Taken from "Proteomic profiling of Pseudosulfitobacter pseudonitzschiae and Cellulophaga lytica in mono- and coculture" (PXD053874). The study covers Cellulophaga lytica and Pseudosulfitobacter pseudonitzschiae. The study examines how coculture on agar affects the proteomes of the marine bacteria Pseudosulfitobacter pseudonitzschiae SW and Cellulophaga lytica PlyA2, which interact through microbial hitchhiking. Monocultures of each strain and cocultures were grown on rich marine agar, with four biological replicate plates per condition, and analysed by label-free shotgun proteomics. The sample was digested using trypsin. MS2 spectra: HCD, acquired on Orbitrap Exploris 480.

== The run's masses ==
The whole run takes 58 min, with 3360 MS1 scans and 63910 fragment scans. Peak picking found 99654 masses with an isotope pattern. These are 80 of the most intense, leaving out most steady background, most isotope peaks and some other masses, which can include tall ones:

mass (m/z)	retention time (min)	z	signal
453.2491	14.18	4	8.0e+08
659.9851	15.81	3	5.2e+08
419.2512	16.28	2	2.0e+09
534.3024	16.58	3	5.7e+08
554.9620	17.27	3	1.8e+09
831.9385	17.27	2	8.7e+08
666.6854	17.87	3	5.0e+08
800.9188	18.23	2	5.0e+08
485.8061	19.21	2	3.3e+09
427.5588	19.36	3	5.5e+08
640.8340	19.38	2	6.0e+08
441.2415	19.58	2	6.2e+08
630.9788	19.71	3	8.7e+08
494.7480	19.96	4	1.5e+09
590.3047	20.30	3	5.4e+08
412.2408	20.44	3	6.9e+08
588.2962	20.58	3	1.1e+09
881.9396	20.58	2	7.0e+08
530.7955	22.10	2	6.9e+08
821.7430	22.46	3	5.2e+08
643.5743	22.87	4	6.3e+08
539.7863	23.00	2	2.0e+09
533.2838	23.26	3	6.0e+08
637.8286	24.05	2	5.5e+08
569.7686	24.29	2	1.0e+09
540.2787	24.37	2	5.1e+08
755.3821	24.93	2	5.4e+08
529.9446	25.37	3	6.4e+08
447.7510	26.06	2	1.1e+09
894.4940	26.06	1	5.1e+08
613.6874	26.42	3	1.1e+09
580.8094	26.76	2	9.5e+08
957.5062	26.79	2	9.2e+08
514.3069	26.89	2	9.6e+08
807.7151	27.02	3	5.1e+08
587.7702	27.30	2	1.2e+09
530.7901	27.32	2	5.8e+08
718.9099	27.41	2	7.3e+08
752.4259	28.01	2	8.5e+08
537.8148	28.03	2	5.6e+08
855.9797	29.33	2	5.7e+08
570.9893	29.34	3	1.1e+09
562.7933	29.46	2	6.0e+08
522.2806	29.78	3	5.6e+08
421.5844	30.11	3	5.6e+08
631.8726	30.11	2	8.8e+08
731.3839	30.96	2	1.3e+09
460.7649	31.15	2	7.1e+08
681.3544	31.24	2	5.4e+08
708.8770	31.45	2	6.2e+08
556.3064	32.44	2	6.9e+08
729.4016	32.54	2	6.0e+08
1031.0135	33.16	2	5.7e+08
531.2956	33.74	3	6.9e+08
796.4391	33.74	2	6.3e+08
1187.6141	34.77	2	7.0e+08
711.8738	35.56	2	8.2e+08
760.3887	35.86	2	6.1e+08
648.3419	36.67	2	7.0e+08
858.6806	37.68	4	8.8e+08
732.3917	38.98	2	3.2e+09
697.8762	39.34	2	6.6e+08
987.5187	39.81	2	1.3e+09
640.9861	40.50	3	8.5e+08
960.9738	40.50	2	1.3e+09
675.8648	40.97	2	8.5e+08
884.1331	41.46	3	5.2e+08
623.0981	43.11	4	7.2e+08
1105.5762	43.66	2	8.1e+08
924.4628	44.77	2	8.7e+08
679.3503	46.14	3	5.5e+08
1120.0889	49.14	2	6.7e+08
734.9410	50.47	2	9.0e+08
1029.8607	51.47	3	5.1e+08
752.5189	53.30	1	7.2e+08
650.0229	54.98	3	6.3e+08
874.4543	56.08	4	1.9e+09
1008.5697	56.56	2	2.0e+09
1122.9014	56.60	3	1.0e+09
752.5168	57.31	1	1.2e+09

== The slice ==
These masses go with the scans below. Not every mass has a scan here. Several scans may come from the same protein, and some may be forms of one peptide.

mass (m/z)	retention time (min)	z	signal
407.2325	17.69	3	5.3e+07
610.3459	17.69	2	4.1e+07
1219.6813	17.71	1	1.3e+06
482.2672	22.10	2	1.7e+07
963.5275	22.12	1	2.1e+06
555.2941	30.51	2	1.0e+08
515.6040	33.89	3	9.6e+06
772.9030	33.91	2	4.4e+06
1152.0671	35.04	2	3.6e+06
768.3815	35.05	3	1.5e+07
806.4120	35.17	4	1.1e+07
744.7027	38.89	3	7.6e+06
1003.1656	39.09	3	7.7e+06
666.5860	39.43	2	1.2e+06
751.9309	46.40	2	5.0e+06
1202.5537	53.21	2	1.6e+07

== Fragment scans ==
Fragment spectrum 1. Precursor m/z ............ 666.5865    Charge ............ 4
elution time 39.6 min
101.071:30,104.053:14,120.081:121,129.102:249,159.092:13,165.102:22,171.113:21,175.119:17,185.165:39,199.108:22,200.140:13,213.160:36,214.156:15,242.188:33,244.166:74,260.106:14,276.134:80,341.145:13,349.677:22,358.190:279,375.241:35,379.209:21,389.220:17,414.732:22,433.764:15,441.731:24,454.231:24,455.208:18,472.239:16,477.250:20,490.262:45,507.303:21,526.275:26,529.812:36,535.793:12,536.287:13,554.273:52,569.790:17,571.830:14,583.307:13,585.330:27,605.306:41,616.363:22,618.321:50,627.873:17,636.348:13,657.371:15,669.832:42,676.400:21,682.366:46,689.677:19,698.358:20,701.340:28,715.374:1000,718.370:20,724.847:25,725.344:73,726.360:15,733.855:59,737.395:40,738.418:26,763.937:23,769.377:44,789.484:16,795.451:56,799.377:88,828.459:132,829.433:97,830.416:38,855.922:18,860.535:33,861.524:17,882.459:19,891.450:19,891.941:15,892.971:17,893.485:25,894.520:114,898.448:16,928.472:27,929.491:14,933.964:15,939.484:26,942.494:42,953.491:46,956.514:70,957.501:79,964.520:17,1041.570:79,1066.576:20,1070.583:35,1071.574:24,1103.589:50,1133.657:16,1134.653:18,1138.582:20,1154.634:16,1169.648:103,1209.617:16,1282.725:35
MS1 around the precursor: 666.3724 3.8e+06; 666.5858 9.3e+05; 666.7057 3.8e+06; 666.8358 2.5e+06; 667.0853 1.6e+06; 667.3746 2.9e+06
Marked peaks: y1 at 175.119; y3 at 379.209; y4 at 507.303; y5 at 636.348; y6 at 737.395; y8 at 964.520; y9 at 1138.582; y9^2+ at 569.790; y10 at 1209.617; y10^2+ at 605.306; y11^2+ at 669.832; y12^2+ at 733.855; y13^2+ at 799.377; y14^2+ at 855.922; y15^2+ at 891.450; b7 at 769.377; b8 at 882.459; b8^2+ at 441.731; b9 at 953.491; b9^2+ at 477.250; b10 at 1066.576; b22^3+ at 830.416; y12-H2O^2+ at 724.847; y12-NH3^2+ at 725.344; b4-NH3^2+ at 199.108; a2 at 129.102; imm(Q) at 101.071; imm(M) at 104.053; imm(F) at 120.081
Top hit: GVKEPEELALMQEAC[+71.0371]NITEKGFR (90%)
Protein: Xaa-Pro aminopeptidase (Celly_1399, F0RHW2)
Further peaks fit a co-eluting peptide: VLKPGGWGVFQIPQDLSR [z=3] - b2 at 213.160; y4 at 490.262; y5 at 618.321; y6 at 715.374; b8 at 795.451; y7 at 828.459; b9 at 894.520; y8 at 956.514; y9 at 1103.589; b11 at 1169.648; b12 at 1282.725

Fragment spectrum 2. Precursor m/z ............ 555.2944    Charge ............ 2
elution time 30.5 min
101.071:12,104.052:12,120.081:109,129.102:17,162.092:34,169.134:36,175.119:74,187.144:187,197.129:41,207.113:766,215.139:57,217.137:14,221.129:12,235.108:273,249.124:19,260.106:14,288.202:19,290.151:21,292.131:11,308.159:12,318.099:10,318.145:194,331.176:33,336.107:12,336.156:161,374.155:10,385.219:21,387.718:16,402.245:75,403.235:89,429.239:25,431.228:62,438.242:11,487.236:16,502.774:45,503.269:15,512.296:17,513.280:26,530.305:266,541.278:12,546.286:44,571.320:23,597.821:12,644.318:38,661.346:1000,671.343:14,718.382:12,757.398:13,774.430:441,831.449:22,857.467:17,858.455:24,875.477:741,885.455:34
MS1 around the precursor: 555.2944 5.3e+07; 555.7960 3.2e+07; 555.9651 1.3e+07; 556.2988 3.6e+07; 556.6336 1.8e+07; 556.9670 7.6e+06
Marked peaks: y1 at 175.119; y2 at 288.202; y3 at 402.245; y4 at 530.305; y5 at 661.346; y5^2+ at 331.176; y6 at 774.430; y6^2+ at 387.718; y7 at 875.477; y7^2+ at 438.242; b2 at 235.108; b3 at 336.156; y3-NH3 at 385.219; y4-H2O at 512.296; y4-NH3 at 513.280; y5-NH3 at 644.318; y6-NH3 at 757.398; y7-H2O at 857.467; y7-NH3 at 858.455; y7-H2O^2+ at 429.239; y8-H2O^2+ at 502.774; b3-H2O at 318.145; b4-H2O at 431.228; a2 at 207.113; a3 at 308.159; prec-H2O^2+ at 546.286; int(TI-CO) at 187.144; int(TI-H2O) at 197.129; int(TI) at 215.139; int(FT-CO) at 221.129; int(FT) at 249.124; int(MQ) at 260.106; int(IMQN) at 487.236; imm(Q) at 101.071; imm(M) at 104.052; imm(F) at 120.081
Top hit: SFTIMQNIR (99%)
Protein: Xaa-Pro aminopeptidase (Celly_1399, F0RHW2)

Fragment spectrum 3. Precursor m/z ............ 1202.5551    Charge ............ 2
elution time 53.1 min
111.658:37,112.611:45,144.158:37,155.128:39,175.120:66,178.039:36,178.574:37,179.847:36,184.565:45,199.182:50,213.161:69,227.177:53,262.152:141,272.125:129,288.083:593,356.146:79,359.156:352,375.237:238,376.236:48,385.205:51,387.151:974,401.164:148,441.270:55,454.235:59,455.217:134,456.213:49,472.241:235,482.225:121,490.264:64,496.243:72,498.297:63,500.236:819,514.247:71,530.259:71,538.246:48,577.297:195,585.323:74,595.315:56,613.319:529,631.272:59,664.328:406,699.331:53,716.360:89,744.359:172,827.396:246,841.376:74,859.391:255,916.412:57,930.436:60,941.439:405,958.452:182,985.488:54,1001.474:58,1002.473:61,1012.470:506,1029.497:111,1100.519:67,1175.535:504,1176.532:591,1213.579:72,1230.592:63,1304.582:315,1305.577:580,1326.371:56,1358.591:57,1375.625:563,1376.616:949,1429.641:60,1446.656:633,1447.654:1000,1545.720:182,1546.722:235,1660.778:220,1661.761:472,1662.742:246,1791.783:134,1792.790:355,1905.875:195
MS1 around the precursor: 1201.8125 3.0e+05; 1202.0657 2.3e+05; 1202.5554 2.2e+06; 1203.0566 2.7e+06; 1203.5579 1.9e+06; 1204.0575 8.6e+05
Marked peaks: y1 at 175.120; y2 at 262.152; y3 at 375.237; y4 at 490.264; y5 at 577.297; y6 at 664.328; y7 at 827.396; y8 at 941.439; y9 at 1012.470; y10 at 1175.535; y11 at 1304.582; y12 at 1375.625; y13 at 1446.656; y14 at 1545.720; y16 at 1791.783; b3 at 288.083; b4 at 387.151; b5 at 500.236; b6 at 613.319; b7 at 744.359; b8 at 859.391; b9 at 958.452; b10 at 1029.497; b11 at 1100.519; y12-NH3 at 1358.591; y13-NH3 at 1429.641; b5-H2O at 482.225; b6-H2O at 595.315; b8-H2O at 841.376; a4 at 359.156; a5 at 472.241; a6 at 585.323; int(IL-CO) at 199.182; int(VI) at 213.161; int(IL) at 227.177; int(GDV) at 272.125; int(DVIL) at 441.270; y10 13C at 1176.532; y13 13C at 1447.654; y14 13C at 1546.722
Top hit: DGDVILMDVAAEYANYSSDLSR (99%)
Protein: Xaa-Pro aminopeptidase (Celly_1399, F0RHW2)

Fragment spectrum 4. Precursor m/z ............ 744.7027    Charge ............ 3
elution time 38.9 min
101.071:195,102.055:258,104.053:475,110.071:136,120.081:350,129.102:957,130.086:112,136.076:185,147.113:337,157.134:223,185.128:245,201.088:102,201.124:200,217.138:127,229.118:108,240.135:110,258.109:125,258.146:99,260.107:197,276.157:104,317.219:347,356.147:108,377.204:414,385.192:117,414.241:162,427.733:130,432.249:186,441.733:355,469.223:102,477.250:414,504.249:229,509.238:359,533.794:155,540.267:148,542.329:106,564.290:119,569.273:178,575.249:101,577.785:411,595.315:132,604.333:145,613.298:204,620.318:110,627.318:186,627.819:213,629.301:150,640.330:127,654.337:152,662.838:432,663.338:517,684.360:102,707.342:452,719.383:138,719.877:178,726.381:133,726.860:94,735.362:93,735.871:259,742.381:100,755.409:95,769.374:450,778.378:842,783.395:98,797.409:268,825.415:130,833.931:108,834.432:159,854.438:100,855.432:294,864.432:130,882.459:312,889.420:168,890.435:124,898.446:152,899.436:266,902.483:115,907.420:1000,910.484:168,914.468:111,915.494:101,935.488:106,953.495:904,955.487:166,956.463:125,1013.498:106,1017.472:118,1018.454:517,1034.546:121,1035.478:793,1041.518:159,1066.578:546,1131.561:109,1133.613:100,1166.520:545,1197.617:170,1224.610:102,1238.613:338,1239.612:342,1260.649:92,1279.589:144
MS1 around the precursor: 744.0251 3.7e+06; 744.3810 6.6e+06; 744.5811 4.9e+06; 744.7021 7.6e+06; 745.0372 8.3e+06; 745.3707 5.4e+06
Against scan 1, the neutral mass is about 431.23 Da lighter. Recurring here: that scan's b7, b8, b8^2+, b9, b9^2+ and b10. Moved by the same mass: that scan's y9 to 707.342 (y6 here), y10 to 778.378 (y7 here).
Marked peaks: y1 at 147.113; y2 at 276.157; y3 at 377.204; y5 at 604.333; y6 at 707.342; y7 at 778.378; y8 at 907.420; y9 at 1035.478; y10 at 1166.520; b6 at 640.330; b7 at 769.374; b7^2+ at 385.192; b8 at 882.459; b8^2+ at 441.733; b9 at 953.495; b9^2+ at 477.250; b10 at 1066.578; b10^2+ at 533.794; b11 at 1197.617; b12^2+ at 663.338; y1-NH3 at 130.086; y2-H2O at 258.146; y9-H2O at 1017.472; y9-NH3 at 1018.454; y9-H2O^2+ at 509.238; y10-NH3^2+ at 575.249; b9-H2O at 935.488; b12-H2O^2+ at 654.337; a2 at 129.102; int(LA-CO) at 157.134; int(LA) at 185.128; int(EA) at 201.088; int(QE) at 258.109; int(MQ) at 260.107; int(EPE) at 356.147; int(PEELA) at 540.267; imm(Q) at 101.071; imm(E) at 102.055; imm(M) at 104.053
Top hit: GVKEPEELALMQEACNITEK (90%)
Protein: Xaa-Pro aminopeptidase (Celly_1399, F0RHW2)

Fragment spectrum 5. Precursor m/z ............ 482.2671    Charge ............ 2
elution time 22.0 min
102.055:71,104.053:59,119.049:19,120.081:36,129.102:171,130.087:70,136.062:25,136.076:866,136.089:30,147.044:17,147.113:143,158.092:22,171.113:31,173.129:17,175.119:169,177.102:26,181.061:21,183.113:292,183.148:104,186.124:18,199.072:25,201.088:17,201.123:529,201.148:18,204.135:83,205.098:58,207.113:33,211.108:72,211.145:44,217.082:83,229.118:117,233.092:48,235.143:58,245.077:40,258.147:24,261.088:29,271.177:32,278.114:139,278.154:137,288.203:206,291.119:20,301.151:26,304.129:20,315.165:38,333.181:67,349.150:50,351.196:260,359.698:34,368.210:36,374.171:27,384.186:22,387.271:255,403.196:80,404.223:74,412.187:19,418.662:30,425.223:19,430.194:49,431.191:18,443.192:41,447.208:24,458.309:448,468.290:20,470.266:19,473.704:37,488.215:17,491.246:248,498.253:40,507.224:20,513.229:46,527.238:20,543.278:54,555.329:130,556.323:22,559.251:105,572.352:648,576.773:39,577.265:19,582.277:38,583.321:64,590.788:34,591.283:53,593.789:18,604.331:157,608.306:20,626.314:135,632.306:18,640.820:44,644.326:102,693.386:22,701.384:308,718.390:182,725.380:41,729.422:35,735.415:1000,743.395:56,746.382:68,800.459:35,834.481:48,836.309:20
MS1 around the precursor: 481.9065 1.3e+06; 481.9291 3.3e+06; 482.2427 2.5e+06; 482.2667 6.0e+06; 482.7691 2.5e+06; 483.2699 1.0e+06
Marked peaks: y1 at 175.119; y2 at 288.203; y3 at 387.271; y4 at 458.309; y5 at 572.352; y6 at 735.415; y6^2+ at 368.210; y7 at 834.481; b2 at 229.118; b5 at 577.265; y1-NH3 at 158.092; y2-NH3 at 271.177; y5-NH3 at 555.329; y6-NH3 at 718.390; y6-NH3^2+ at 359.698; b2-H2O at 211.108; b3-H2O at 374.171; b4-H2O at 488.215; b5-H2O at 559.251; a1 at 102.055; a2 at 201.123; int(AV) at 171.113; int(YN) at 278.114; int(YNA) at 349.150; imm(Y) at 136.076
Top hit: EVYNAVLR (99%)
Protein: Xaa-Pro aminopeptidase (Celly_1399, F0RHW2)
Further peaks fit a co-eluting peptide: DGKEITVPLSAEGK [z=3] - y1 at 147.113; y2 at 204.135; b3 at 301.151; b4 at 430.194; y5 at 491.246; b5 at 543.278; y6 at 604.331; b6 at 644.326; y7 at 701.384; b7 at 743.395

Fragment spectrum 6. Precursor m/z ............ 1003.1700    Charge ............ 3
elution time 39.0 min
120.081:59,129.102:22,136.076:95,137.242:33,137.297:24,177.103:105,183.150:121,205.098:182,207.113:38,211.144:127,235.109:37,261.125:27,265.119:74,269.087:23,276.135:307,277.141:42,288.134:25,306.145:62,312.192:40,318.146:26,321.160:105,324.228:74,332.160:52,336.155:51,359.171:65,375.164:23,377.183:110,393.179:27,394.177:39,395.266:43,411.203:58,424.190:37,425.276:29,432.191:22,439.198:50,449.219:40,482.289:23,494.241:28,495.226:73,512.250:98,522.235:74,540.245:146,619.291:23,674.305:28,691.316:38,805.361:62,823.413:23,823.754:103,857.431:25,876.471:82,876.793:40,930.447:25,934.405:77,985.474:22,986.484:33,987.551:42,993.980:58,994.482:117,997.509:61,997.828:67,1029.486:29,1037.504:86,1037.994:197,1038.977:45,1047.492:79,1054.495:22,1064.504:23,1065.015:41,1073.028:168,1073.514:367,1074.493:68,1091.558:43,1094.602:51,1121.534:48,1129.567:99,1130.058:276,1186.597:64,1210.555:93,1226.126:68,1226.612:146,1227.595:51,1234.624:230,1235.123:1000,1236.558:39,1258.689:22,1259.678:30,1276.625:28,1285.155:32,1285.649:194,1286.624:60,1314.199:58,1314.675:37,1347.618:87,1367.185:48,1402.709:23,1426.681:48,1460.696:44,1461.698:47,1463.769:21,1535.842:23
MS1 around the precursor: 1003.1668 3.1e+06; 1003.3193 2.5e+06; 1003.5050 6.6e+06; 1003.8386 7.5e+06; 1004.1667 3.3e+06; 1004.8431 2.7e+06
Marked peaks: y2 at 321.160; y3 at 449.219; y5 at 691.316; y6 at 805.361; y7 at 934.405; y8 at 1047.492; y9 at 1210.555; y10 at 1347.618; y10^2+ at 674.305; y11 at 1460.696; y17^2+ at 993.980; y18^2+ at 1037.504; y20^2+ at 1129.567; y22^2+ at 1234.624; y23^2+ at 1285.155; b2 at 205.098; b3 at 276.135; b4 at 439.198; b5 at 540.245; y1-H2O at 129.102; y3-NH3 at 432.191; y8-H2O at 1029.486; y17-NH3^2+ at 985.474; y19-NH3^2+ at 1064.504; y22-NH3^2+ at 1226.126; y23-NH3^2+ at 1276.625; b5-H2O at 522.235; b6-H2O at 619.291; a2 at 177.103; a4 at 411.203; a5 at 512.250; int(TPI) at 312.192; int(AYT-H2O) at 318.146; int(PII) at 324.228; int(AYT) at 336.155; int(PIIA) at 395.266; int(TPII) at 425.276; imm(F) at 120.081; imm(Y) at 136.076; y17^2+ 13C at 994.482; y19-NH3^2+ 13C at 1065.015; y11 13C at 1461.698
Top hit: GFAYTPIIASGANANVLHYIENNQQC[+71.0371]K (90%)
Protein: Xaa-Pro aminopeptidase (Celly_1399, F0RHW2)

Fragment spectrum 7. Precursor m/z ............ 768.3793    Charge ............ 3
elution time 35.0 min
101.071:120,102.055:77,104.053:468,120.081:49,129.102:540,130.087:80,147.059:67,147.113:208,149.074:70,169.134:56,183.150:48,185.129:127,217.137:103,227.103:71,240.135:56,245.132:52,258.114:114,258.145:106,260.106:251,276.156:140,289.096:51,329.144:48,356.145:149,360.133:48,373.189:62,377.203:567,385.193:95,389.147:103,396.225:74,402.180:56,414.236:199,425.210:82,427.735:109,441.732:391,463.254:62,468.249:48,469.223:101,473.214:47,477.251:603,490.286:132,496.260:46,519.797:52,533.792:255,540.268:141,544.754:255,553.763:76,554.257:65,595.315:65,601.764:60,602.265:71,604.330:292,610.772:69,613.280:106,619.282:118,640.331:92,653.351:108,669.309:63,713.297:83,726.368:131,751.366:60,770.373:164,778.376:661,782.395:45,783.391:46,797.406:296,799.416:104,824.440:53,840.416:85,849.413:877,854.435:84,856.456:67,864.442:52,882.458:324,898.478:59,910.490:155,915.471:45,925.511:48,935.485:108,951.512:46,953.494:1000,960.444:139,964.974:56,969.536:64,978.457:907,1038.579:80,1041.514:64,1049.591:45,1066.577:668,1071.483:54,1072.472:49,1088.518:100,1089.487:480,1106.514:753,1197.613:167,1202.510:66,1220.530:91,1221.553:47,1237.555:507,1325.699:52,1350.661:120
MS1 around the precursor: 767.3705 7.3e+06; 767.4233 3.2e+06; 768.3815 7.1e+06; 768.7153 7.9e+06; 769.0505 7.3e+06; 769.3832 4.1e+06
Against scan 4, this peptide measures about 71.03 Da heavier. The peaks in common include scan 4's b9^2+, b10, b10^2+, b11, y1, y2, y3 and y5. Moved by the same mass: scan 4's y6 to 778.376, y7 to 849.413, y8 to 978.457, y9 to 1106.514, y10 to 1237.555.
Marked peaks: y1 at 147.113; y2 at 276.156; y3 at 377.203; y4 at 490.286; y5 at 604.330; y6 at 778.376; y7 at 849.413; y7^2+ at 425.210; y8 at 978.457; y9 at 1106.514; y9^2+ at 553.763; y10 at 1237.555; y10^2+ at 619.282; b4 at 414.236; b6 at 640.331; b7^2+ at 385.193; b8 at 882.458; b8^2+ at 441.732; b9 at 953.494; b9^2+ at 477.251; b10 at 1066.577; b10^2+ at 533.792; b11 at 1197.613; y1-NH3 at 130.087; y2-H2O at 258.145; y8-H2O at 960.444; y9-NH3 at 1089.487; y9-H2O^2+ at 544.754; y10-NH3 at 1220.530; y10-NH3^2+ at 610.772; b4-H2O at 396.225; b7-H2O at 751.366; b8-H2O at 864.442; b9-H2O at 935.485; b9-H2O^2+ at 468.249; a2 at 129.102; a10 at 1038.579; int(LA) at 185.129; int(LM-CO) at 217.137; int(EP) at 227.103; int(LM) at 245.132; int(MQ) at 260.106; int(C[+71.0371]N) at 289.096; int(QEA) at 329.144; int(EPE) at 356.145; int(AC[+71.0371]N) at 360.133; int(LMQ) at 373.189; int(MQE) at 389.147; int(C[+71.0371]NI) at 402.180; int(AC[+71.0371]NI) at 473.214; int(PEELA) at 540.268; int(PEELAL) at 653.351; imm(Q) at 101.071; imm(E) at 102.055; imm(M) at 104.053
Top hit: GVKEPEELALMQEAC[+71.0371]NITEK (90%)
Protein: Xaa-Pro aminopeptidase (Celly_1399, F0RHW2)

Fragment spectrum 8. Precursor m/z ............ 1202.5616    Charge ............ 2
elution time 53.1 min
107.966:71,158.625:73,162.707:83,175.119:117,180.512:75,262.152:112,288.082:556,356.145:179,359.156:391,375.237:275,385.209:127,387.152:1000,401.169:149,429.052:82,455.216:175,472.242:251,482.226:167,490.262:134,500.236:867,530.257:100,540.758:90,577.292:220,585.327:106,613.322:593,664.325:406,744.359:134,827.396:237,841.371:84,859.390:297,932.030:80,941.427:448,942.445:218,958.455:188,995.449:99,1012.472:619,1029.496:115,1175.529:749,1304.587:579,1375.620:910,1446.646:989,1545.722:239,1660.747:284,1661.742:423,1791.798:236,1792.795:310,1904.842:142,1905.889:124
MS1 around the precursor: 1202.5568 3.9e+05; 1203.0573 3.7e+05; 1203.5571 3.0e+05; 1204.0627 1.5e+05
The same precursor as scan 3 and at about the same time. The peaks in common include scan 3's y8, y9, y10, y11, y12, y13, y14 and y16.
Marked peaks: y1 at 175.119; y2 at 262.152; y3 at 375.237; y4 at 490.262; y5 at 577.292; y6 at 664.325; y7 at 827.396; y8 at 941.427; y9 at 1012.472; y10 at 1175.529; y11 at 1304.587; y12 at 1375.620; y13 at 1446.646; y14 at 1545.722; y15 at 1660.747; y16 at 1791.798; b3 at 288.082; b4 at 387.152; b5 at 500.236; b6 at 613.322; b7 at 744.359; b8 at 859.390; b9 at 958.455; b10 at 1029.496; y9-NH3 at 995.449; b5-H2O at 482.226; b8-H2O at 841.371; a4 at 359.156; a5 at 472.242; a6 at 585.327; int(GDVI) at 385.209; y15 13C at 1661.742; y16 13C at 1792.795
Top hit: DGDVILMDVAAEYANYSSDLSR (99%)
Protein: Xaa-Pro aminopeptidase (Celly_1399, F0RHW2)

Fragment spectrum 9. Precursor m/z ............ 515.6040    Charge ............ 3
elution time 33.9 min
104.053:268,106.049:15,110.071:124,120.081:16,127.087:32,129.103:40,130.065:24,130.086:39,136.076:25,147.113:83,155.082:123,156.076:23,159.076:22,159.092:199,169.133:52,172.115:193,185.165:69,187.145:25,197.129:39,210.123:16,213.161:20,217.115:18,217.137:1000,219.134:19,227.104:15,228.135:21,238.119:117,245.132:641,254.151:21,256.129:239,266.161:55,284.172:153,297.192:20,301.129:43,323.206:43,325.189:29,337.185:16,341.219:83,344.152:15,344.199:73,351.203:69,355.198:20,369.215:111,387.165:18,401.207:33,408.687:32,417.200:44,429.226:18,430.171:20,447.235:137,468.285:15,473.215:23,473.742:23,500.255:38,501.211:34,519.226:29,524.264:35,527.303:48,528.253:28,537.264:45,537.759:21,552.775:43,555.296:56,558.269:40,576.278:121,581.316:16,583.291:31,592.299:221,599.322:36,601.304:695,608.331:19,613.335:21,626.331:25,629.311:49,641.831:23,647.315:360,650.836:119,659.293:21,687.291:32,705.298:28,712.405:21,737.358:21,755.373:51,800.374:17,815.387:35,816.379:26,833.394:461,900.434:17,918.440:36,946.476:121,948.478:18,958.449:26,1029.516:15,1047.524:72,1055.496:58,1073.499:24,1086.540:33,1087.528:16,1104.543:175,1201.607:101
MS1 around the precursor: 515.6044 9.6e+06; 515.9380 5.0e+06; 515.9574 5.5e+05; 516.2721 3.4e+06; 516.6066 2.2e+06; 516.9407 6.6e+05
Marked peaks: y1 at 147.113; y2 at 284.172; y3 at 447.235; y4 at 576.278; y5 at 647.315; y6 at 833.394; y6^2+ at 417.200; y7 at 946.476; y7^2+ at 473.742; y8 at 1047.524; y8^2+ at 524.264; y9 at 1104.543; y9^2+ at 552.775; y10 at 1201.607; y10^2+ at 601.304; y10^3+ at 401.207; y11^2+ at 650.836; b2 at 245.132; b3 at 344.199; b6 at 599.322; b7 at 712.405; y1-H2O at 129.103; y1-NH3 at 130.086; y2-H2O at 266.161; y3-H2O at 429.226; y4-H2O at 558.269; y5-H2O at 629.311; y6-H2O at 815.387; y6-NH3^2+ at 408.687; y8-H2O at 1029.516; y9-H2O at 1086.540; y9-NH3 at 1087.528; y10-H2O^2+ at 592.299; y11-H2O^2+ at 641.831; b6-H2O at 581.316; a2 at 217.137; int(PG-CO) at 127.087; int(PG) at 155.082; int(GT) at 159.076; int(VP-CO) at 169.133; int(LV-CO) at 185.165; int(VP) at 197.129; int(LV) at 213.161; int(PGT-H2O) at 238.119; int(VPG) at 254.151; int(PGT) at 256.129; int(YH) at 301.129; int(VPGT) at 355.198; int(PGTL) at 369.215; int(WAE) at 387.165; int(EYH) at 430.171; int(AEYH) at 501.211; int(PGTLW) at 555.296; int(PGTLWA) at 626.331; imm(M) at 104.053; imm(H) at 110.071; imm(Y) at 136.076; imm(W) at 159.092
Top hit: MLVPGTLWAEYHK (99%)
Protein: Xaa-Pro aminopeptidase (Celly_1399, F0RHW2)

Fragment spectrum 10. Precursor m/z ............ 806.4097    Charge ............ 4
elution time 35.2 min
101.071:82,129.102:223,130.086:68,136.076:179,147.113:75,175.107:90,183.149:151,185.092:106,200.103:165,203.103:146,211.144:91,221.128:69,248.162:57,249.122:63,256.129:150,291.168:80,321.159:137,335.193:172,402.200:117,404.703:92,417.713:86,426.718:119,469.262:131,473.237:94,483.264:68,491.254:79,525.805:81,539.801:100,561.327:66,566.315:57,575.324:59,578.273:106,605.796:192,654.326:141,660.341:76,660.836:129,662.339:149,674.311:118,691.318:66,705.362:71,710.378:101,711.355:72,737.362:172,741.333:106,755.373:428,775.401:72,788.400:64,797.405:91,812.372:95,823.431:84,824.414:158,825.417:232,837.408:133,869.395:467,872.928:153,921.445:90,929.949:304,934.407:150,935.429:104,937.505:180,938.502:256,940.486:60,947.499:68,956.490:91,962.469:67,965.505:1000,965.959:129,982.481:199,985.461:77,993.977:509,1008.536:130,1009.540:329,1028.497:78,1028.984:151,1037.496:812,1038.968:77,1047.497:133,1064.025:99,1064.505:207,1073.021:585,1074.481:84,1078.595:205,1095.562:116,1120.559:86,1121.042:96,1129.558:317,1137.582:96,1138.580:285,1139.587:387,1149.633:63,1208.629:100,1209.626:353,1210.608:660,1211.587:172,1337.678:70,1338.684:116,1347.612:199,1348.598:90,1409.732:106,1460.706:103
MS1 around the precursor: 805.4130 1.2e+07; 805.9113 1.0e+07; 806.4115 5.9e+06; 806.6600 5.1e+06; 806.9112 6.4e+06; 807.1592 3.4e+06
Relative to scan 6, the neutral mass is about 215.12 Da heavier. The peaks in common include scan 6's y7, y8, y10, y10^2+, y11, y17^2+, y18^2+ and y20^2+. Moved by the same mass: that scan's b4 to 654.326 (b6 here), b5 to 755.373 (b7 here).
Marked peaks: y1 at 147.113; y2 at 321.159; y5 at 691.318; y7 at 934.407; y8 at 1047.497; y10 at 1347.612; y10^2+ at 674.311; y11 at 1460.706; y13^2+ at 837.408; y14^2+ at 872.928; y15^2+ at 929.949; y17^2+ at 993.977; y18^2+ at 1037.496; y19^2+ at 1073.021; y20^2+ at 1129.558; b6 at 654.326; b7 at 755.373; b8^2+ at 426.718; b9 at 965.505; b9^2+ at 483.264; b10 at 1078.595; b10^2+ at 539.801; b11 at 1149.633; b11^2+ at 575.324; b16^2+ at 775.401; b19^2+ at 938.502; b23^2+ at 1209.626; y1-H2O at 129.102; y1-NH3 at 130.086; y15-NH3^2+ at 921.445; y17-NH3^2+ at 985.461; y18-H2O^2+ at 1028.497; y18-NH3^2+ at 1028.984; y19-NH3^2+ at 1064.505; y20-H2O^2+ at 1120.559; y20-NH3^2+ at 1121.042; b3-NH3 at 256.129; b7-H2O at 737.362; b8-H2O^2+ at 417.713; b9-H2O at 947.499; b11-H2O^2+ at 566.315; int(PI-CO) at 183.149; int(PI) at 211.144; imm(Q) at 101.071; imm(Y) at 136.076
Top hit: SKGFAYTPIIASGANANVLHYIENNQQC[+71.0371]K (90%)
Protein: Xaa-Pro aminopeptidase (Celly_1399, F0RHW2)
Further peaks fit a co-eluting peptide: TFYAKGQTGQQLLLGAYSAMNR [z=3] - b2 at 249.122; y5 at 578.273; y6 at 741.333; y7 at 812.372; y8 at 869.395; y9 at 982.481; y10 at 1095.562

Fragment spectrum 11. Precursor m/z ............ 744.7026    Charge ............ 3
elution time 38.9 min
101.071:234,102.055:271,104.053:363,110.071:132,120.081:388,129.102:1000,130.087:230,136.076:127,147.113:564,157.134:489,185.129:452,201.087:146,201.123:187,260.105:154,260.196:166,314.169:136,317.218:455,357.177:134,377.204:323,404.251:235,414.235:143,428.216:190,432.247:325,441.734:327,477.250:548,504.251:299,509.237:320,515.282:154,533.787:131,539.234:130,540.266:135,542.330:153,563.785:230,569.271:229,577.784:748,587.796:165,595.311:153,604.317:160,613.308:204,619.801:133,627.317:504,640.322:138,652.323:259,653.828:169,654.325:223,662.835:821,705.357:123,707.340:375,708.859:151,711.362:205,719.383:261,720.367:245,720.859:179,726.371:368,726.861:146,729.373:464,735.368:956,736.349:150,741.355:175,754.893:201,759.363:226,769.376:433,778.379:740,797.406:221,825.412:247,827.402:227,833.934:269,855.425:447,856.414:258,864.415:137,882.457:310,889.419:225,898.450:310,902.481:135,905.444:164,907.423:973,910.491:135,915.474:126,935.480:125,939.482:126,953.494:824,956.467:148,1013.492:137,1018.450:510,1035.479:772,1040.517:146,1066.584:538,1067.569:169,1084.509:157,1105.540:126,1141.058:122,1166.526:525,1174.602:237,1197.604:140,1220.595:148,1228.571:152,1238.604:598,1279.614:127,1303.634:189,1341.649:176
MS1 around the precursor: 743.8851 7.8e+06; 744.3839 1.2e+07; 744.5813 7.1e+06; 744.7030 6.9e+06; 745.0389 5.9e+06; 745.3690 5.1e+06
The same precursor as scan 4 and at about the same time. Recurring here: that scan's b11, y1, y3, y6, y7, y8, y9 and y10.
Marked peaks: y1 at 147.113; y3 at 377.204; y6 at 707.340; y7 at 778.379; y8 at 907.423; y9 at 1035.479; y10 at 1166.526; y11 at 1279.614; b4 at 414.235; b6 at 640.322; b7 at 769.376; b8 at 882.457; b8^2+ at 441.734; b9 at 953.494; b9^2+ at 477.250; b10 at 1066.584; b10^2+ at 533.787; b11 at 1197.604; y1-NH3 at 130.087; y8-H2O at 889.419; y9-NH3 at 1018.450; y9-H2O^2+ at 509.237; b9-H2O at 935.480; a2 at 129.102; int(PEELA) at 540.266; imm(Q) at 101.071; imm(E) at 102.055; imm(M) at 104.053
Top hit: GVKEPEELALMQEACNITEK (90%)
Protein: Xaa-Pro aminopeptidase (Celly_1399, F0RHW2)

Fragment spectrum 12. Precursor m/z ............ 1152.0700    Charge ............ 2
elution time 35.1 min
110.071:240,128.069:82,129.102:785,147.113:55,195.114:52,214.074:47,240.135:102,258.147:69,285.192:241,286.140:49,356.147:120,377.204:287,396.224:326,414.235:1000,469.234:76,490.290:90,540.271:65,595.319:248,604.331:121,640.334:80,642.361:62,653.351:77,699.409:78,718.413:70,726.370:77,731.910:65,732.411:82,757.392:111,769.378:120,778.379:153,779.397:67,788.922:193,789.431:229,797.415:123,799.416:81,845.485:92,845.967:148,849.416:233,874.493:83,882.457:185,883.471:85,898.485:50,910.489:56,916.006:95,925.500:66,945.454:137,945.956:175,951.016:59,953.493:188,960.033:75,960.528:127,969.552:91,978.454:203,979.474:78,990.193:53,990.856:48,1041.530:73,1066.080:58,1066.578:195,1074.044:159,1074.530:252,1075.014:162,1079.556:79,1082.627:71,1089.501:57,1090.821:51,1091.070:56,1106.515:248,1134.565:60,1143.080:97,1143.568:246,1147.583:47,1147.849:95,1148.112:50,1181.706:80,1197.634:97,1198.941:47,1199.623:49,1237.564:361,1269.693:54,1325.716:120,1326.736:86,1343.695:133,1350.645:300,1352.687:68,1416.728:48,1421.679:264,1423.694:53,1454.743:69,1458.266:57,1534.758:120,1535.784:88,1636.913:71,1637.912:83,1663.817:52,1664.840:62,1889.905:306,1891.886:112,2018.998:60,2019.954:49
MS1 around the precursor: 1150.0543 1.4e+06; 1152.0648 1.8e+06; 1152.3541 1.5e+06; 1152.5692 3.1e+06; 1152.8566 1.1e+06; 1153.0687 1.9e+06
The same neutral mass as scan 7, in a different charge state and at about the same time. The peaks in common include that scan's y3, y4, y5, y6, y7, y8, y9 and y10.
Marked peaks: y1 at 147.113; y3 at 377.204; y4 at 490.290; y5 at 604.331; y6 at 778.379; y7 at 849.416; y8 at 978.454; y9 at 1106.515; y10 at 1237.564; y11 at 1350.645; y12 at 1421.679; y13 at 1534.758; y14 at 1663.817; y16 at 1889.905; y16^2+ at 945.454; b3 at 285.192; b4 at 414.235; b6 at 640.334; b7 at 769.378; b8 at 882.457; b9 at 953.493; b10 at 1066.578; b11 at 1197.634; b13 at 1454.743; y2-H2O at 258.147; y9-NH3 at 1089.501; b4-H2O at 396.224; a2 at 129.102; a9 at 925.500; prec-H2O^2+ at 1143.080; prec-NH3^2+ at 1143.568; int(EPE) at 356.147; int(PEEL) at 469.234; int(PEELA) at 540.271; int(PEELAL) at 653.351; y16^2+ 13C at 945.956
Top hit: GVKEPEELALMQEAC[+71.0371]NITEK (90%)
Protein: Xaa-Pro aminopeptidase (Celly_1399, F0RHW2)

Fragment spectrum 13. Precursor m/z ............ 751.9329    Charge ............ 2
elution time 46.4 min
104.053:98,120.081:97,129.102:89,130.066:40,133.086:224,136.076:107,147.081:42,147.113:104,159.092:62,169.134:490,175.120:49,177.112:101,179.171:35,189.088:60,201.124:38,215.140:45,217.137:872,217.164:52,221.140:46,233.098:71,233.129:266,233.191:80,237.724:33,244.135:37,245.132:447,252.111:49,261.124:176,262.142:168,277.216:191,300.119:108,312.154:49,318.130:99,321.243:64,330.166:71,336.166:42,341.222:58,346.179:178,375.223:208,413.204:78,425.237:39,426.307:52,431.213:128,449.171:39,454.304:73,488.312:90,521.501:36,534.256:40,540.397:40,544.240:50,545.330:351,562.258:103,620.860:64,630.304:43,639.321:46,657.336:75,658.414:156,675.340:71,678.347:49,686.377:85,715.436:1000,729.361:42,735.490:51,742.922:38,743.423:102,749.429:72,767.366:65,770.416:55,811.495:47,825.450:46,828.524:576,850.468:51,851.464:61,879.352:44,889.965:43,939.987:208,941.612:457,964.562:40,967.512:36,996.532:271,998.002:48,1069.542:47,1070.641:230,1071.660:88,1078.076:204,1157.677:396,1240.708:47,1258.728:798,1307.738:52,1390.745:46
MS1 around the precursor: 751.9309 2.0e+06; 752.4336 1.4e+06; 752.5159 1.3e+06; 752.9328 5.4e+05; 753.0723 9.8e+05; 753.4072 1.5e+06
Marked peaks: y1 at 147.113; y2 at 262.142; y3 at 375.223; y4 at 488.312; y5 at 545.330; y6 at 658.414; y7 at 715.436; y8 at 828.524; y9 at 941.612; y10 at 1070.641; y11 at 1157.677; y12 at 1258.728; b2 at 245.132; b3 at 346.179; b5 at 562.258; b6 at 675.340; y1-H2O at 129.102; y8-NH3 at 811.495; y12-H2O at 1240.708; y12-H2O^2+ at 620.860; y13-H2O^2+ at 686.377; b5-H2O at 544.240; b6-H2O at 657.336; b7-H2O at 770.416; a2 at 217.137; prec-H2O^2+ at 742.922; prec-NH3^2+ at 743.423; int(TS) at 189.088; int(TSE-H2O) at 300.119; int(SEL-H2O) at 312.154; int(TSE) at 318.130; int(SEL) at 330.166; int(LGLG) at 341.222; int(TSEL) at 431.213; int(MTSE) at 449.171; imm(M) at 104.053
Top hit: LMTSELLGLGLLDK (99%)
Protein: Xaa-Pro aminopeptidase (Celly_1399, F0RHW2)

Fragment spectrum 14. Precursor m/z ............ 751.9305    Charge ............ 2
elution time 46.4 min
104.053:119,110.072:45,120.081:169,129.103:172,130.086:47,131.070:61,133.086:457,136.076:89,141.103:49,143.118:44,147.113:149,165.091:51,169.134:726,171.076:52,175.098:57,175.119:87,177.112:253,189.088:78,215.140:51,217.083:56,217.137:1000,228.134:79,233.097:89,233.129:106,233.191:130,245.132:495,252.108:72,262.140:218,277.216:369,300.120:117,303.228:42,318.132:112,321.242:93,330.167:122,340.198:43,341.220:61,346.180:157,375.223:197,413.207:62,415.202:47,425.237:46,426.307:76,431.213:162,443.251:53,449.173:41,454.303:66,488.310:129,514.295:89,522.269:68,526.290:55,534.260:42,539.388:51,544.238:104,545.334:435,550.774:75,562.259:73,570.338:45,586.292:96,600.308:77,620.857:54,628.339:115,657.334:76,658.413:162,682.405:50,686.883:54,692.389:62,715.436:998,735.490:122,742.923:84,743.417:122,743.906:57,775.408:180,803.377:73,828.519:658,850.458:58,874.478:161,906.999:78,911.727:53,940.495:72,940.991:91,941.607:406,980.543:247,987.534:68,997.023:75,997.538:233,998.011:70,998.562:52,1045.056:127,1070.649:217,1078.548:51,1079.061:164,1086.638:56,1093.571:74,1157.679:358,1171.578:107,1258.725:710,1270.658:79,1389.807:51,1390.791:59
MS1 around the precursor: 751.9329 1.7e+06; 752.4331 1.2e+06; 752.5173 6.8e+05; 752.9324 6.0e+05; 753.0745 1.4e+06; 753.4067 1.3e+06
Same precursor as scan 13 and at about the same time. Recurring here: that scan's y5, y6, y7, y8, y9, y10, y11 and y12.
Marked peaks: y1 at 147.113; y2 at 262.140; y3 at 375.223; y4 at 488.310; y5 at 545.334; y6 at 658.413; y7 at 715.436; y8 at 828.519; y9 at 941.607; y10 at 1070.649; y11 at 1157.679; y12 at 1258.725; b2 at 245.132; b3 at 346.180; b5 at 562.259; y1-H2O at 129.103; y1-NH3 at 130.086; y11-H2O^2+ at 570.338; y12-H2O^2+ at 620.857; b4-H2O at 415.202; b5-H2O at 544.238; b6-H2O at 657.334; b10-H2O at 997.538; a2 at 217.137; a5 at 534.260; prec-H2O^2+ at 742.923; prec-NH3^2+ at 743.417; int(TS-H2O) at 171.076; int(TS) at 189.088; int(SE) at 217.083; int(GLG) at 228.134; int(MT) at 233.097; int(TSE-H2O) at 300.120; int(TSE) at 318.132; int(SEL) at 330.167; int(LGLG) at 341.220; int(TSEL) at 431.213; int(SELL) at 443.251; int(MTSE) at 449.173; imm(M) at 104.053
Top hit: LMTSELLGLGLLDK (99%)
Protein: Xaa-Pro aminopeptidase (Celly_1399, F0RHW2)

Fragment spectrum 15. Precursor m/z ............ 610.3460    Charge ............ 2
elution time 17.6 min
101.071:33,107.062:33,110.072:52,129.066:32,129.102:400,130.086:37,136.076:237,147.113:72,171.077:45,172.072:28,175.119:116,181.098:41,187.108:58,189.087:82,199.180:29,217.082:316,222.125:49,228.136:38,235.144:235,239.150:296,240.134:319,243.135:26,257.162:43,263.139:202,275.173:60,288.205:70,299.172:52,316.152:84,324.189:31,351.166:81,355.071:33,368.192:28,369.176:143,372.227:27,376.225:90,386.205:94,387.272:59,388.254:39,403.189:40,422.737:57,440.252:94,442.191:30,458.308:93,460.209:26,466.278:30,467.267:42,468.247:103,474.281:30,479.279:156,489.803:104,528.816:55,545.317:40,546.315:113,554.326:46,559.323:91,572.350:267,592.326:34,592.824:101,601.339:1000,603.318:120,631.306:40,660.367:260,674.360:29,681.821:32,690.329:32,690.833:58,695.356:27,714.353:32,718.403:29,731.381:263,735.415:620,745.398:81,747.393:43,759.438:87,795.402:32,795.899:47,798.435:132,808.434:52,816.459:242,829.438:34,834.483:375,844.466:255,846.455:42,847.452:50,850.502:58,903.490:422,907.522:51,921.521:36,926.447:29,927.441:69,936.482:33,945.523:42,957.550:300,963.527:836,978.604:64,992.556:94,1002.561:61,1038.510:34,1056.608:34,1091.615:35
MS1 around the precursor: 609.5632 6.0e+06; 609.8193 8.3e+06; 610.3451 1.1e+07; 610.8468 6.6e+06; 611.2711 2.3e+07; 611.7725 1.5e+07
Against scan 5, this peptide measures about 256.16 Da heavier. Recurring here: scan 5's y1, y2, y3, y4, y5, y6 and y7.
Marked peaks: y1 at 175.119; y2 at 288.205; y3 at 387.272; y4 at 458.308; y5 at 572.350; y6 at 735.415; y7 at 834.483; y8 at 963.527; y9 at 1091.615; y9^2+ at 546.315; b2 at 257.162; b3 at 386.205; y8-H2O at 945.523; b2-H2O at 239.150; b2-NH3 at 240.134; b3-H2O at 368.192; b3-NH3 at 369.176; b4-H2O at 467.267; b4-NH3 at 468.247; b5-NH3 at 631.306; a1 at 101.071; prec-H2O^2+ at 601.339; int(VY-CO) at 235.144; int(VY) at 263.139; imm(Y) at 136.076
Top hit: QKEVYNAVLR (99%)
Protein: Xaa-Pro aminopeptidase (Celly_1399, F0RHW2)

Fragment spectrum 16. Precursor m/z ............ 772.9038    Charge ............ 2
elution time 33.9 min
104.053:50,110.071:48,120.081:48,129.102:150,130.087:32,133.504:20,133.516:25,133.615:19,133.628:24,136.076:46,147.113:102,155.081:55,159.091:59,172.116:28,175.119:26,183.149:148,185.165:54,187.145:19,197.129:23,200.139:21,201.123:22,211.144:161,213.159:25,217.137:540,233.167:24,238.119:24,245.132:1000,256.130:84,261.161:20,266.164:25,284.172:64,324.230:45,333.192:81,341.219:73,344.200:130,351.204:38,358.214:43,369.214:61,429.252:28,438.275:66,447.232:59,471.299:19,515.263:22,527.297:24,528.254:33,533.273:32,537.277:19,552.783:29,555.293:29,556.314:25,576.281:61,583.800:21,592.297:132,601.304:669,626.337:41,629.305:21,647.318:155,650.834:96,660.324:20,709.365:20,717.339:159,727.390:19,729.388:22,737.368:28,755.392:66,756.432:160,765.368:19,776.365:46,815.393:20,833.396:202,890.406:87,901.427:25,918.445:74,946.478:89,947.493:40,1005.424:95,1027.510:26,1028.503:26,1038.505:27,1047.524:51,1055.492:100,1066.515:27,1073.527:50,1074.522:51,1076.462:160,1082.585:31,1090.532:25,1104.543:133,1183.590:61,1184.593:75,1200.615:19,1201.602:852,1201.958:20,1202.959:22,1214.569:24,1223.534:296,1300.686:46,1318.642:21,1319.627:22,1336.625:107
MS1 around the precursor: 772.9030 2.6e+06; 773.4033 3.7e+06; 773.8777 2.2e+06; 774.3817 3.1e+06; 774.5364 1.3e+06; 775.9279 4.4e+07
Same neutral mass as scan 9, in a different charge state and at about the same time. Shared peaks include scan 9's y6, y7, y8, y9, y9^2+, y10, y10^2+ and y11^2+.
Marked peaks: y1 at 147.113; y2 at 284.172; y3 at 447.232; y4 at 576.281; y5 at 647.318; y6 at 833.396; y7 at 946.478; y8 at 1047.524; y9 at 1104.543; y9^2+ at 552.783; y10 at 1201.602; y10^2+ at 601.304; y11^2+ at 650.834; b2 at 245.132; b3 at 344.200; y1-H2O at 129.102; y1-NH3 at 130.087; y5-H2O at 629.305; y6-H2O at 815.393; y8-H2O^2+ at 515.263; y10-H2O at 1183.590; y10-H2O^2+ at 592.297; a2 at 217.137; int(PG) at 155.081; int(LV-CO) at 185.165; int(VP) at 197.129; int(LV) at 213.159; int(PGT-H2O) at 238.119; int(PGT) at 256.130; int(PGTL) at 369.214; int(PGTLW) at 555.293; imm(M) at 104.053; imm(H) at 110.071; imm(Y) at 136.076; imm(W) at 159.091; y10-H2O 13C at 1184.593
Top hit: MLVPGTLWAEYHK (99%)
Protein: Xaa-Pro aminopeptidase (Celly_1399, F0RHW2)

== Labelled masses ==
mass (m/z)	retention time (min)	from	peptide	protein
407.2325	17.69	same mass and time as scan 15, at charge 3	QKEVYNAVLR	Xaa-Pro aminopeptidase (F0RHW2)
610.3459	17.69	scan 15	QKEVYNAVLR	Xaa-Pro aminopeptidase (F0RHW2)
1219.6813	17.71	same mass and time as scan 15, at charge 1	QKEVYNAVLR	Xaa-Pro aminopeptidase (F0RHW2)
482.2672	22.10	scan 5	EVYNAVLR	Xaa-Pro aminopeptidase (F0RHW2)
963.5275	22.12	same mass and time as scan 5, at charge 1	EVYNAVLR	Xaa-Pro aminopeptidase (F0RHW2)
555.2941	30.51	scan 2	SFTIMQNIR	Xaa-Pro aminopeptidase (F0RHW2)
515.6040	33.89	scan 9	MLVPGTLWAEYHK	Xaa-Pro aminopeptidase (F0RHW2)
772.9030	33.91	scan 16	MLVPGTLWAEYHK	Xaa-Pro aminopeptidase (F0RHW2)
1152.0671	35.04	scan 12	GVKEPEELALMQEAC[+71.0371]NITEK	Xaa-Pro aminopeptidase (F0RHW2)
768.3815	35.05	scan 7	GVKEPEELALMQEAC[+71.0371]NITEK	Xaa-Pro aminopeptidase (F0RHW2)
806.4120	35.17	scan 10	SKGFAYTPIIASGANANVLHYIENNQQC[+71.0371]K	Xaa-Pro aminopeptidase (F0RHW2)
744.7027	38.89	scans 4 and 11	GVKEPEELALMQEACNITEK	Xaa-Pro aminopeptidase (F0RHW2)
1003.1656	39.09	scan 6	GFAYTPIIASGANANVLHYIENNQQC[+71.0371]K	Xaa-Pro aminopeptidase (F0RHW2)
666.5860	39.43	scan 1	GVKEPEELALMQEAC[+71.0371]NITEKGFR	Xaa-Pro aminopeptidase (F0RHW2)
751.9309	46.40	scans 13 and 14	LMTSELLGLGLLDK	Xaa-Pro aminopeptidase (F0RHW2)
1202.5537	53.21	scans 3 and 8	DGDVILMDVAAEYANYSSDLSR	Xaa-Pro aminopeptidase (F0RHW2)

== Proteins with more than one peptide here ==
- Scans 1, 2, 3, 4, 5, 6, 7, 8, 9, 10, 11, 12, 13, 14, 15 and 16: 10 peptides of Xaa-Pro aminopeptidase (Celly_1399, F0RHW2). These scans cover residues 168-199, 227-277, 289-298, 306-318 and 323-336 of its 431 residues.